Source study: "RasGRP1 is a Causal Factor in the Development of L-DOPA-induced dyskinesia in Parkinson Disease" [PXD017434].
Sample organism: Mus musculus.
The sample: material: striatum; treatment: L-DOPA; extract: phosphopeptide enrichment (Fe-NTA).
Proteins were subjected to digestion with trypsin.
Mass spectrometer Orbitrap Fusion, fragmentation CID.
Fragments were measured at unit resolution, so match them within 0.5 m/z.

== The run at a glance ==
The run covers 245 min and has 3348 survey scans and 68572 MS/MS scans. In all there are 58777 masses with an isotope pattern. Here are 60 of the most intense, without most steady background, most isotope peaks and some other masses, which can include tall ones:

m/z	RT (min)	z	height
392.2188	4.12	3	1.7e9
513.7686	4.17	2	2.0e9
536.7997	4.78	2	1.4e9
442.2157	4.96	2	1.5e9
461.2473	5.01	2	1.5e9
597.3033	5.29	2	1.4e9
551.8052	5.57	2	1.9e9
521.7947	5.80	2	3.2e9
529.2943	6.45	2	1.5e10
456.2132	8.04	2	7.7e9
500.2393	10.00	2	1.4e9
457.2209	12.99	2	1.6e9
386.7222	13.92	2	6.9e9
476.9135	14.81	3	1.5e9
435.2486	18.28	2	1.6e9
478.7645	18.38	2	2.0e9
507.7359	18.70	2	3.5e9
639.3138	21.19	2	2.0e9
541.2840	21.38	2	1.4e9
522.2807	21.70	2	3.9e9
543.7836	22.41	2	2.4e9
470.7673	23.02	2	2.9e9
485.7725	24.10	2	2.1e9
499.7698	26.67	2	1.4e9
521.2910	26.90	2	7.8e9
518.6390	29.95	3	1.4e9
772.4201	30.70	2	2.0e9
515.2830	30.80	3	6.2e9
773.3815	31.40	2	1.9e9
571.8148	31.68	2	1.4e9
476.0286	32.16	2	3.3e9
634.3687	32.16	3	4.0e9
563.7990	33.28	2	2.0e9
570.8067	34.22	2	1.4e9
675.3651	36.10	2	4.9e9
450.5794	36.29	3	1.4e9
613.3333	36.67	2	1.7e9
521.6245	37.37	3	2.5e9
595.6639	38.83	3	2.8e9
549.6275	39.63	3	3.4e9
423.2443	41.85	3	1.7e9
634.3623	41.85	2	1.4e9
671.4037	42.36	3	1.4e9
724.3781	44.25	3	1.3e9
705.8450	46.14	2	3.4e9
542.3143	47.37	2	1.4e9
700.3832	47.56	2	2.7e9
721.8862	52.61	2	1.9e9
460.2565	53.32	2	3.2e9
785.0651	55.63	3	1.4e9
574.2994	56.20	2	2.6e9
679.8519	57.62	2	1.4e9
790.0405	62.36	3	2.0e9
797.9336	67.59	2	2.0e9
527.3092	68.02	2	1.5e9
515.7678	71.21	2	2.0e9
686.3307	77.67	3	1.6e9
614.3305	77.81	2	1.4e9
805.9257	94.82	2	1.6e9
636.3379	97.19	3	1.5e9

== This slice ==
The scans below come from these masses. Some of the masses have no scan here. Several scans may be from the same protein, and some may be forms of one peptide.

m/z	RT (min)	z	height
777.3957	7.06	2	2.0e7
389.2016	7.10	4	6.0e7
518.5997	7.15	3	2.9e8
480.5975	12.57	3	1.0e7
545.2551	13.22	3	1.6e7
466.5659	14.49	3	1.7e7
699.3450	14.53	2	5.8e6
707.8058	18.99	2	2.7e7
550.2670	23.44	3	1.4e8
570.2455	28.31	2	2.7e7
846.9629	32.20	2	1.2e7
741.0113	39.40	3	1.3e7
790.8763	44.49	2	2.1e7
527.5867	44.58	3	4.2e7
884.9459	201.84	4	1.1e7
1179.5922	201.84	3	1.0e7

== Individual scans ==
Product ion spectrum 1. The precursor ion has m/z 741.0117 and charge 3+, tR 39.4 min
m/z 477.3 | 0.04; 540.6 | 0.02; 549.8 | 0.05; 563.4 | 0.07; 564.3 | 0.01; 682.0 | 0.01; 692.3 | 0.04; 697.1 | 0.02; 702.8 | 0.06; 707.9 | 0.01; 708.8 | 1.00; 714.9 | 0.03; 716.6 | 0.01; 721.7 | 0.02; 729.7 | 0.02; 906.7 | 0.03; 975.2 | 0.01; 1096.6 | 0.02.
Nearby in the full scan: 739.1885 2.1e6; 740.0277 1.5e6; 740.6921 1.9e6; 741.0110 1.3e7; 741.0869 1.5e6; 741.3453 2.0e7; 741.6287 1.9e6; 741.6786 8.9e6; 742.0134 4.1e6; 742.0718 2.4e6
Proposed peptides: {"[+229.1629]-QLS[+79.9663]QQSDGDRDLQEHR": "65%", "[+229.1629]-QLSQQS[+79.9663]DGDRDLQEHR": "25%"}
The fragments leave the site open.
Fragment ions (best match):
m/z 477.3 | 0.04 = y_7^2; 540.6 | 0.02 = none; 549.8 | 0.05 = none; 563.4 | 0.07 = y_9^2; 564.3 | 0.01 = none; 682.0 | 0.01 = none; 692.3 | 0.04 = none; 697.1 | 0.02 = none; 702.8 | 0.06 = none; 707.9 | 0.01 = none; 708.8 | 1.00 = precursor-98^3; 714.9 | 0.03 = none; 716.6 | 0.01 = none; 721.7 | 0.02 = none; 729.7 | 0.02 = none; 906.7 | 0.03 = b_14-98^2; 975.2 | 0.01 = none; 1096.6 | 0.02 = none.

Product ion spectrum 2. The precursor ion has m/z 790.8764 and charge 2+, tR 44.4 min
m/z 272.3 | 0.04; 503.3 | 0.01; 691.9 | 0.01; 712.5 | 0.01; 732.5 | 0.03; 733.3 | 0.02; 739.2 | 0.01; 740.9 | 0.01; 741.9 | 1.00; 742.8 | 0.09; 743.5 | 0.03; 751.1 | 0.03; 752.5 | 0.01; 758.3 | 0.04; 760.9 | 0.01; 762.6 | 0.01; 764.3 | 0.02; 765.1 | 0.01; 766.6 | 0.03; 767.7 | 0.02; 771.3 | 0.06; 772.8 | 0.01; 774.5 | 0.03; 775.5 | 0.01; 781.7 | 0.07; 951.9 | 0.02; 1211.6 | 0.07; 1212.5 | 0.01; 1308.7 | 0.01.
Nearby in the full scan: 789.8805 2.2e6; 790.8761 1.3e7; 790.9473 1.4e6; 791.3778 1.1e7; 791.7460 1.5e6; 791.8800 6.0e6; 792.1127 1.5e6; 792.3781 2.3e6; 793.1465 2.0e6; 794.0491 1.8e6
Proposed peptides: {"[+229.1629]-SSQSLHC[+57.0215]LS[+79.9663]PR": "98%"}
Fragment ions:
m/z 272.3 | 0.04 = y_2; 503.3 | 0.01 = none; 691.9 | 0.01 = none; 712.5 | 0.01 = none; 732.5 | 0.03 = b_5; 733.3 | 0.02 = none; 739.2 | 0.01 = none; 740.9 | 0.01 = none; 741.9 | 1.00 = precursor-98^2; 742.8 | 0.09 = none; 743.5 | 0.03 = none; 751.1 | 0.03 = none; 752.5 | 0.01 = none; 758.3 | 0.04 = none; 760.9 | 0.01 = none; 762.6 | 0.01 = none; 764.3 | 0.02 = none; 765.1 | 0.01 = none; 766.6 | 0.03 = none; 767.7 | 0.02 = none; 771.3 | 0.06 = none; 772.8 | 0.01 = none; 774.5 | 0.03 = none; 775.5 | 0.01 = none; 781.7 | 0.07 = none; 951.9 | 0.02 = none; 1211.6 | 0.07 = b_9-98; 1212.5 | 0.01 = b_9-98 M+1; 1308.7 | 0.01 = b_10-98.

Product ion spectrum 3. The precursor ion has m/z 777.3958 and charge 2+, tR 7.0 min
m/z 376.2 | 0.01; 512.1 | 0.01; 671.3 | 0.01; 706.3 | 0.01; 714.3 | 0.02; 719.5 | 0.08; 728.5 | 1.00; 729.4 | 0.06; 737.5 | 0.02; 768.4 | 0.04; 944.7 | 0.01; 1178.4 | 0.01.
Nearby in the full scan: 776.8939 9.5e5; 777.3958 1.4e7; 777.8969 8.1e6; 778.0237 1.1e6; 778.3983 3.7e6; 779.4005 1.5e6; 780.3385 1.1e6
Proposed peptides: {"[+229.1629]-RGS[+79.9663]GSESAHK[+229.1629]": "75%", "[+229.1629]-RGSGS[+79.9663]ESAHK[+229.1629]": "15%"}
The fragments leave the site open.
Fragment ions (best match):
m/z 376.2 | 0.01 = y_1; 512.1 | 0.01 = b_3-98; 671.3 | 0.01 = y_4; 706.3 | 0.01 = none; 714.3 | 0.02 = none; 719.5 | 0.08 = none; 728.5 | 1.00 = precursor-98^2; 729.4 | 0.06 = none; 737.5 | 0.02 = none; 768.4 | 0.04 = precursor-18^2; 944.7 | 0.01 = none; 1178.4 | 0.01 = b_9.

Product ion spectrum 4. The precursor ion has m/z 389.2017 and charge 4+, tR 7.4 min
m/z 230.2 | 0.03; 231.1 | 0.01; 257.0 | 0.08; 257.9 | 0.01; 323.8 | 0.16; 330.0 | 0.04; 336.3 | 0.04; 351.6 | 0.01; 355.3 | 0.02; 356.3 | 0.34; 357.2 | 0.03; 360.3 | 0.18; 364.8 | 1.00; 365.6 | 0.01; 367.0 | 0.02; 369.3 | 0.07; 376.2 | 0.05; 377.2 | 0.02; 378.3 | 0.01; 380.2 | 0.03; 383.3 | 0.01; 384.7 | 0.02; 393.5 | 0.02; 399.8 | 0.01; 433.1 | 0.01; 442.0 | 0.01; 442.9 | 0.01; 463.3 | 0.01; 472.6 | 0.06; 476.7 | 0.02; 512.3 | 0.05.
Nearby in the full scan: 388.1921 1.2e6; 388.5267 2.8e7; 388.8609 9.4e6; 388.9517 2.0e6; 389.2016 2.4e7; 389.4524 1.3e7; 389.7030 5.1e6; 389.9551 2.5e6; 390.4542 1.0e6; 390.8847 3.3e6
Proposed peptides: {"[+229.1629]-RGS[+79.9663]GSESAHK[+229.1629]": "55%", "[+229.1629]-RGSGS[+79.9663]ESAHK[+229.1629]": "30%"}
The fragments leave the site open.
Fragment ions (best match):
m/z 230.2 | 0.03 = none; 231.1 | 0.01 = none; 257.0 | 0.08 = b_3-98^2 or y_2^2; 257.9 | 0.01 = none; 323.8 | 0.16 = none; 330.0 | 0.04 = none; 336.3 | 0.04 = y_4^2; 351.6 | 0.01 = none; 355.3 | 0.02 = none; 356.3 | 0.34 = none; 357.2 | 0.03 = none; 360.3 | 0.18 = none; 364.8 | 1.00 = precursor-98^4; 365.6 | 0.01 = none; 367.0 | 0.02 = none; 369.3 | 0.07 = none; 376.2 | 0.05 = y_1; 377.2 | 0.02 = y_1 M+1; 378.3 | 0.01 = none; 380.2 | 0.03 = none; 383.3 | 0.01 = none; 384.7 | 0.02 = none; 393.5 | 0.02 = none; 399.8 | 0.01 = none; 433.1 | 0.01 = none; 442.0 | 0.01 = none; 442.9 | 0.01 = none; 463.3 | 0.01 = none; 472.6 | 0.06 = none; 476.7 | 0.02 = none; 512.3 | 0.05 = none.

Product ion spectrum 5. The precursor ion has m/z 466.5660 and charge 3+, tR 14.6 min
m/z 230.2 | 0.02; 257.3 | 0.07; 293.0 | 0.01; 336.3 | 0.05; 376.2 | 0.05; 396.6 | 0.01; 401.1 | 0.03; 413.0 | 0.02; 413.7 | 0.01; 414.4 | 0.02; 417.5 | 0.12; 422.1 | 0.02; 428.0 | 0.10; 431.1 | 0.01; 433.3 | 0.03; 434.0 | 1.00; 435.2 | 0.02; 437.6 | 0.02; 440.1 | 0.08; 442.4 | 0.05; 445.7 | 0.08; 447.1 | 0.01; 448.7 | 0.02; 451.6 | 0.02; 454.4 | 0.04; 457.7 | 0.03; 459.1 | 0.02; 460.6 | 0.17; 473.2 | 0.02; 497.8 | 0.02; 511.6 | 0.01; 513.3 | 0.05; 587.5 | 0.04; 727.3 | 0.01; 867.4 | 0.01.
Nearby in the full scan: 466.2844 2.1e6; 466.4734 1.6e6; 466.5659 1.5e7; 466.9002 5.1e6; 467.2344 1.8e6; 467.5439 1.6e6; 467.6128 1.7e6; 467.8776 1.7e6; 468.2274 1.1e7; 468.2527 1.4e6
Proposed peptides: {"[+229.1629]-GSGS[+79.9663]ESAHK[+229.1629]": "85%", "[+229.1629]-GS[+79.9663]GSESAHK[+229.1629]": "10%"}
The fragments leave the site open.
Fragment ions (best match):
m/z 230.2 | 0.02 = none; 257.3 | 0.07 = y_2^2; 293.0 | 0.01 = none; 336.3 | 0.05 = y_4^2; 376.2 | 0.05 = y_1; 396.6 | 0.01 = none; 401.1 | 0.03 = y_5^2; 413.0 | 0.02 = none; 413.7 | 0.01 = none; 414.4 | 0.02 = none; 417.5 | 0.12 = none; 422.1 | 0.02 = none; 428.0 | 0.10 = none; 431.1 | 0.01 = none; 433.3 | 0.03 = none; 434.0 | 1.00 = precursor-98^3; 435.2 | 0.02 = none; 437.6 | 0.02 = none; 440.1 | 0.08 = none; 442.4 | 0.05 = none; 445.7 | 0.08 = none; 447.1 | 0.01 = none; 448.7 | 0.02 = none; 451.6 | 0.02 = none; 454.4 | 0.04 = none; 457.7 | 0.03 = none; 459.1 | 0.02 = none; 460.6 | 0.17 = precursor-18^3; 473.2 | 0.02 = none; 497.8 | 0.02 = none; 511.6 | 0.01 = none; 513.3 | 0.05 = y_2; 587.5 | 0.04 = none; 727.3 | 0.01 = b_5; 867.4 | 0.01 = none.

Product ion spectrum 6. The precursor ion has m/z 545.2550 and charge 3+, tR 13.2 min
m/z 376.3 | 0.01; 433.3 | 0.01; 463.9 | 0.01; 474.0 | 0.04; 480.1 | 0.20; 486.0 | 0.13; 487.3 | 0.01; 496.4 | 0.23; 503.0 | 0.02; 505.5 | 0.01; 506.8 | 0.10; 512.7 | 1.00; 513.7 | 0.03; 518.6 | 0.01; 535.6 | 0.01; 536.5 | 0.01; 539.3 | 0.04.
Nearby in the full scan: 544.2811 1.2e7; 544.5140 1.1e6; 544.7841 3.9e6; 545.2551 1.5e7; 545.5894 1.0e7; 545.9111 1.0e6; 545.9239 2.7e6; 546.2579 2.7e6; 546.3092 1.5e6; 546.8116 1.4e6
Proposed peptides: {"[+229.1629]-RGS[+79.9663]GS[+79.9663]ESAHK[+229.1629]": "50%", "[+229.1629]-RGS[+79.9663]GSES[+79.9663]AHK[+229.1629]": "25%", "[+229.1629]-RGSGS[+79.9663]ES[+79.9663]AHK[+229.1629]": "10%"}
The fragments leave the site open.
Fragment ions (best match):
m/z 376.3 | 0.01 = none; 433.3 | 0.01 = none; 463.9 | 0.01 = none; 474.0 | 0.04 = none; 480.1 | 0.20 = none; 486.0 | 0.13 = none; 487.3 | 0.01 = none; 496.4 | 0.23 = y_2-17; 503.0 | 0.02 = none; 505.5 | 0.01 = none; 506.8 | 0.10 = none; 512.7 | 1.00 = none; 513.7 | 0.03 = none; 518.6 | 0.01 = none; 535.6 | 0.01 = none; 536.5 | 0.01 = none; 539.3 | 0.04 = precursor-18^3.

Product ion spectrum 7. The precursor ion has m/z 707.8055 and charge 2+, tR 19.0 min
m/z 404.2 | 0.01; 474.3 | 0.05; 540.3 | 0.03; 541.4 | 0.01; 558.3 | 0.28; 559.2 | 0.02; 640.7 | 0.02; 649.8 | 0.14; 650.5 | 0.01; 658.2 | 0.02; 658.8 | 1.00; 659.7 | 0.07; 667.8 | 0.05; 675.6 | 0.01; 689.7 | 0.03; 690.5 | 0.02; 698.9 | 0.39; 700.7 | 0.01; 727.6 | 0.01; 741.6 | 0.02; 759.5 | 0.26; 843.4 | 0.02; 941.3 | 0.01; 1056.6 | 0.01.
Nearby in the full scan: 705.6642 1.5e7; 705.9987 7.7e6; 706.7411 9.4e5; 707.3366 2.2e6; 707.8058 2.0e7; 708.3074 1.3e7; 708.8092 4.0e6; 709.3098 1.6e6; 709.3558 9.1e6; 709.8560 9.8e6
Proposed peptides: {"[+229.1629]-EDSES[+79.9663]PGTQR": "95%"}
Fragment ions:
m/z 404.2 | 0.01 = y_3; 474.3 | 0.05 = b_2; 540.3 | 0.03 = y_5-18; 541.4 | 0.01 = none; 558.3 | 0.28 = y_5; 559.2 | 0.02 = y_5 M+1; 640.7 | 0.02 = none; 649.8 | 0.14 = none; 650.5 | 0.01 = none; 658.2 | 0.02 = none; 658.8 | 1.00 = precursor-98^2; 659.7 | 0.07 = none; 667.8 | 0.05 = none; 675.6 | 0.01 = none; 689.7 | 0.03 = none; 690.5 | 0.02 = none; 698.9 | 0.39 = precursor-18^2; 700.7 | 0.01 = none; 727.6 | 0.01 = none; 741.6 | 0.02 = none; 759.5 | 0.26 = b_5-98; 843.4 | 0.02 = y_8-98; 941.3 | 0.01 = none; 1056.6 | 0.01 = none.

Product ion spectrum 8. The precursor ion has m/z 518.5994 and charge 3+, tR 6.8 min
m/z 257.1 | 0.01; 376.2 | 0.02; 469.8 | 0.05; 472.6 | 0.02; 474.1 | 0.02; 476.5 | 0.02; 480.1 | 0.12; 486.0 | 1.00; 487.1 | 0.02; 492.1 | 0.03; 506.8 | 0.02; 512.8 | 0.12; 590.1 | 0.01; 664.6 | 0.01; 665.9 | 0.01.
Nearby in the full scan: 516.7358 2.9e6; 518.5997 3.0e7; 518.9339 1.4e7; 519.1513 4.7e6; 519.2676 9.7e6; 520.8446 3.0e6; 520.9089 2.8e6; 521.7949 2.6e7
Proposed peptides: {"[+229.1629]-RGS[+79.9663]GSESAHK[+229.1629]": "40%", "[+229.1629]-RGSGSES[+79.9663]AHK[+229.1629]": "30%", "[+229.1629]-RGSGS[+79.9663]ESAHK[+229.1629]": "30%"}
The fragments leave the site open.
Fragment ions (best match):
m/z 257.1 | 0.01 = none; 376.2 | 0.02 = none; 469.8 | 0.05 = none; 472.6 | 0.02 = none; 474.1 | 0.02 = none; 476.5 | 0.02 = none; 480.1 | 0.12 = none; 486.0 | 1.00 = precursor-98^3; 487.1 | 0.02 = none; 492.1 | 0.03 = none; 506.8 | 0.02 = none; 512.8 | 0.12 = none; 590.1 | 0.01 = none; 664.6 | 0.01 = none; 665.9 | 0.01 = none.

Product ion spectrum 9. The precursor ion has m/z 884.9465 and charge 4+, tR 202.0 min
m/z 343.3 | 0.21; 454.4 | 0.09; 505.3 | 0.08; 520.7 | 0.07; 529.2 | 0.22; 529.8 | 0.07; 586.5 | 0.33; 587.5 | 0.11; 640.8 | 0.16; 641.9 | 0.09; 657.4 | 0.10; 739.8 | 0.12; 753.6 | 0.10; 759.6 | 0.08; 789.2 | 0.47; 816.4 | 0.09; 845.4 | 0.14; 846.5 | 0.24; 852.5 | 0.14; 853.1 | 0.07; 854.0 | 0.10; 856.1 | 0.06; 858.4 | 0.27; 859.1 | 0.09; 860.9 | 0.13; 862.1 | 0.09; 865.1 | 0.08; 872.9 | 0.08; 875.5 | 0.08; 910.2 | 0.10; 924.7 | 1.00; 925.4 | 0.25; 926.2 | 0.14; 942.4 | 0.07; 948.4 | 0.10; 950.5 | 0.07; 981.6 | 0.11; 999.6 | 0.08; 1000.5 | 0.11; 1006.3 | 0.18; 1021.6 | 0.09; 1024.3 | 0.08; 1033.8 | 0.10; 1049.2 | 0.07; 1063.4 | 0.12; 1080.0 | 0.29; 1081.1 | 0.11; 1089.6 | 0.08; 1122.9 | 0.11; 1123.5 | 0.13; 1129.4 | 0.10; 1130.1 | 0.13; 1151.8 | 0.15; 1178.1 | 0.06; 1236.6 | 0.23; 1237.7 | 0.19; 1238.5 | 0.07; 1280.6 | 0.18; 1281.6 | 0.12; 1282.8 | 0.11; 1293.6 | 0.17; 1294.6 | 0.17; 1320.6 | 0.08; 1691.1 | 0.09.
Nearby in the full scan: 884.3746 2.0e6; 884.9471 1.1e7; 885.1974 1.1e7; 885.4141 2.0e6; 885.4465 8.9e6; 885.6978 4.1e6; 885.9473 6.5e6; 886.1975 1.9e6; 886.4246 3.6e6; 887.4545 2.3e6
Proposed peptides: {"[+229.1629]-TLDGEAGS[+79.9663]PVGPDALPADGQVPATQLLAGWPAR": "90%"}
Fragment ions:
m/z 343.3 | 0.21 = y_3; 454.4 | 0.09 = none; 505.3 | 0.08 = none; 520.7 | 0.07 = none; 529.2 | 0.22 = y_4; 529.8 | 0.07 = none; 586.5 | 0.33 = y_5; 587.5 | 0.11 = y_5 M+1; 640.8 | 0.16 = y_12^2; 641.9 | 0.09 = none; 657.4 | 0.10 = y_6; 739.8 | 0.12 = none; 753.6 | 0.10 = none; 759.6 | 0.08 = none; 789.2 | 0.47 = b_14^2; 816.4 | 0.09 = b_6; 845.4 | 0.14 = none; 846.5 | 0.24 = none; 852.5 | 0.14 = none; 853.1 | 0.07 = none; 854.0 | 0.10 = none; 856.1 | 0.06 = none; 858.4 | 0.27 = none; 859.1 | 0.09 = none; 860.9 | 0.13 = precursor-98^4; 862.1 | 0.09 = none; 865.1 | 0.08 = none; 872.9 | 0.08 = none; 875.5 | 0.08 = none; 910.2 | 0.10 = none; 924.7 | 1.00 = y_18^2; 925.4 | 0.25 = none; 926.2 | 0.14 = none; 942.4 | 0.07 = b_8-98; 948.4 | 0.10 = none; 950.5 | 0.07 = none; 981.6 | 0.11 = none; 999.6 | 0.08 = none; 1000.5 | 0.11 = none; 1006.3 | 0.18 = none; 1021.6 | 0.09 = none; 1024.3 | 0.08 = none; 1033.8 | 0.10 = none; 1049.2 | 0.07 = none; 1063.4 | 0.12 = none; 1080.0 | 0.29 = b_21-98^2 or b_20^2; 1081.1 | 0.11 = none; 1089.6 | 0.08 = none; 1122.9 | 0.11 = y_22^2; 1123.5 | 0.13 = none; 1129.4 | 0.10 = b_21^2; 1130.1 | 0.13 = none; 1151.8 | 0.15 = none; 1178.1 | 0.06 = none; 1236.6 | 0.23 = b_10; 1237.7 | 0.19 = b_10 M+1; 1238.5 | 0.07 = none; 1280.6 | 0.18 = y_12; 1281.6 | 0.12 = y_12 M+1; 1282.8 | 0.11 = none; 1293.6 | 0.17 = b_11; 1294.6 | 0.17 = none; 1320.6 | 0.08 = none; 1691.1 | 0.09 = none.

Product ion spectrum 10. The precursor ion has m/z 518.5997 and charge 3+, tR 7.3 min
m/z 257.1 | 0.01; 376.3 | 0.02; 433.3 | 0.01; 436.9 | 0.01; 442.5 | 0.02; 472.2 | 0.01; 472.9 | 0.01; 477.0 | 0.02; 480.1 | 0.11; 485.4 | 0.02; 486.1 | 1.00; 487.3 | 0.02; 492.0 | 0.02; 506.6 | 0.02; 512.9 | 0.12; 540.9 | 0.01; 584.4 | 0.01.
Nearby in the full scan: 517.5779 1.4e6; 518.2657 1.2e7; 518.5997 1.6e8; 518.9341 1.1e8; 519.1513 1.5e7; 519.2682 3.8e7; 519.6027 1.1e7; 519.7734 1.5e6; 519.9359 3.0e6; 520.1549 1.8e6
Proposed peptides: {"[+229.1629]-RGS[+79.9663]GSESAHK[+229.1629]": "55%", "[+229.1629]-RGSGS[+79.9663]ESAHK[+229.1629]": "25%", "[+229.1629]-RGSGSES[+79.9663]AHK[+229.1629]": "15%"}
The fragments leave the site open.
Fragment ions (best match):
m/z 257.1 | 0.01 = none; 376.3 | 0.02 = y_1; 433.3 | 0.01 = none; 436.9 | 0.01 = none; 442.5 | 0.02 = b_6^2; 472.2 | 0.01 = none; 472.9 | 0.01 = none; 477.0 | 0.02 = none; 480.1 | 0.11 = none; 485.4 | 0.02 = none; 486.1 | 1.00 = precursor-98^3; 487.3 | 0.02 = none; 492.0 | 0.02 = none; 506.6 | 0.02 = none; 512.9 | 0.12 = none; 540.9 | 0.01 = none; 584.4 | 0.01 = none.

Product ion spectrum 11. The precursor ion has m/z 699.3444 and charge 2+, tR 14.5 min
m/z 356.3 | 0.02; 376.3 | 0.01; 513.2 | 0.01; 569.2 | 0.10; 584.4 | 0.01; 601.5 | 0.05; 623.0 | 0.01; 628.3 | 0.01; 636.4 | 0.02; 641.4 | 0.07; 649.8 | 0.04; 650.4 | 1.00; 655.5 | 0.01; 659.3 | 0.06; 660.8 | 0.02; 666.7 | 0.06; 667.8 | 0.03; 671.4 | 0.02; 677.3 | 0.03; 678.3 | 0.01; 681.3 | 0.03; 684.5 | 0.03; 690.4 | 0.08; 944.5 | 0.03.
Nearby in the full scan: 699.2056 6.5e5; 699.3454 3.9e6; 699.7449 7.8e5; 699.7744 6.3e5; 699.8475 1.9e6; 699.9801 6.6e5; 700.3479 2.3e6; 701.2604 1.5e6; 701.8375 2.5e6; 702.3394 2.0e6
Proposed peptides: {"[+229.1629]-GS[+79.9663]GSESAHK[+229.1629]": "90%", "[+229.1629]-GSGS[+79.9663]ESAHK[+229.1629]": "5%"}
The fragments leave the site open.
Fragment ions (best match):
m/z 356.3 | 0.02 = b_2-98; 376.3 | 0.01 = y_1; 513.2 | 0.01 = none; 569.2 | 0.10 = none; 584.4 | 0.01 = y_3; 601.5 | 0.05 = none; 623.0 | 0.01 = none; 628.3 | 0.01 = none; 636.4 | 0.02 = none; 641.4 | 0.07 = none; 649.8 | 0.04 = none; 650.4 | 1.00 = precursor-98^2; 655.5 | 0.01 = none; 659.3 | 0.06 = none; 660.8 | 0.02 = none; 666.7 | 0.06 = none; 667.8 | 0.03 = none; 671.4 | 0.02 = y_4; 677.3 | 0.03 = none; 678.3 | 0.01 = none; 681.3 | 0.03 = none; 684.5 | 0.03 = none; 690.4 | 0.08 = precursor-18^2; 944.5 | 0.03 = y_7.

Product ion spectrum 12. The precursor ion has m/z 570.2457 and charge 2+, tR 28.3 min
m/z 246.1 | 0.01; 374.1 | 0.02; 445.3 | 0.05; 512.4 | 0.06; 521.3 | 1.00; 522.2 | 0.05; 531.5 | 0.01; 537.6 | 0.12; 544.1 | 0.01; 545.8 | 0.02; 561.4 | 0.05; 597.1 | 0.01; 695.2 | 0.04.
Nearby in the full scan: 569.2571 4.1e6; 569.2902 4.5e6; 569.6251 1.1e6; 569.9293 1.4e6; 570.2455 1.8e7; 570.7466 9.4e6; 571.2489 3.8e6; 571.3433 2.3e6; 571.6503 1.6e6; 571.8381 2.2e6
Proposed peptides: {"[+42.0106]-S[+79.9663]GTNNVAQAR": "50%", "[+42.0106]-SGT[+79.9663]NNVAQAR": "40%"}
The fragments leave the site open.
Fragment ions (best match):
m/z 246.1 | 0.01 = y_2; 374.1 | 0.02 = y_3; 445.3 | 0.05 = y_4; 512.4 | 0.06 = none; 521.3 | 1.00 = precursor-98^2; 522.2 | 0.05 = none; 531.5 | 0.01 = none; 537.6 | 0.12 = none; 544.1 | 0.01 = none; 545.8 | 0.02 = none; 561.4 | 0.05 = precursor-18^2; 597.1 | 0.01 = none; 695.2 | 0.04 = b_6.

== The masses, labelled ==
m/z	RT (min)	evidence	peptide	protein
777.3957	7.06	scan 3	[+229.1629]-RGS[+79.9663]GSESAHK[+229.1629] (site uncertain)	Rgs7bp
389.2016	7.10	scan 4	[+229.1629]-RGS[+79.9663]GSESAHK[+229.1629] (site uncertain)	Rgs7bp
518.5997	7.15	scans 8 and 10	[+229.1629]-RGS[+79.9663]GSESAHK[+229.1629] (site uncertain)	Rgs7bp
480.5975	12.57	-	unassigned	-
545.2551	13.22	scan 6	[+229.1629]-RGS[+79.9663]GS[+79.9663]ESAHK[+229.1629] (site uncertain)	Rgs7bp
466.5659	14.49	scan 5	[+229.1629]-GSGS[+79.9663]ESAHK[+229.1629] (site uncertain)	Rgs7bp
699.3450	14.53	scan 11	[+229.1629]-GS[+79.9663]GSESAHK[+229.1629] (site uncertain)	Rgs7bp
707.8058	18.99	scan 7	[+229.1629]-EDSES[+79.9663]PGTQR	Jpt1
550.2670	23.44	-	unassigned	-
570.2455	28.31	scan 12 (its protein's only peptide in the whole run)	[+42.0106]-S[+79.9663]GTNNVAQAR (site uncertain)	Gng7 (rests on one peptide)
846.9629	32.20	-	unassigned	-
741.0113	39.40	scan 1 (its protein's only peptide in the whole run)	[+229.1629]-QLS[+79.9663]QQSDGDRDLQEHR (site uncertain)	Exoc8 (rests on one peptide)
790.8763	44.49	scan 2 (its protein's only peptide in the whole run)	[+229.1629]-SSQSLHC[+57.0215]LS[+79.9663]PR	Cpne6 (rests on one peptide)
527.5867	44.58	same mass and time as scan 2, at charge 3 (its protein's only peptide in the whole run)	[+229.1629]-SSQSLHC[+57.0215]LS[+79.9663]PR	Cpne6 (rests on one peptide)
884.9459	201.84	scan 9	[+229.1629]-TLDGEAGS[+79.9663]PVGPDALPADGQVPATQLLAGWPAR	Dab2ip
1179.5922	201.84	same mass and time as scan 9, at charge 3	[+229.1629]-TLDGEAGS[+79.9663]PVGPDALPADGQVPATQLLAGWPAR	Dab2ip

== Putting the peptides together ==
- Scans 3, 4, 5, 6, 8, 10 and 11: 2 peptides of Regulator of G-protein signaling 7-binding protein (Rgs7bp, Q8BQP9). These scans cover residues 36-45 of its 257 residues.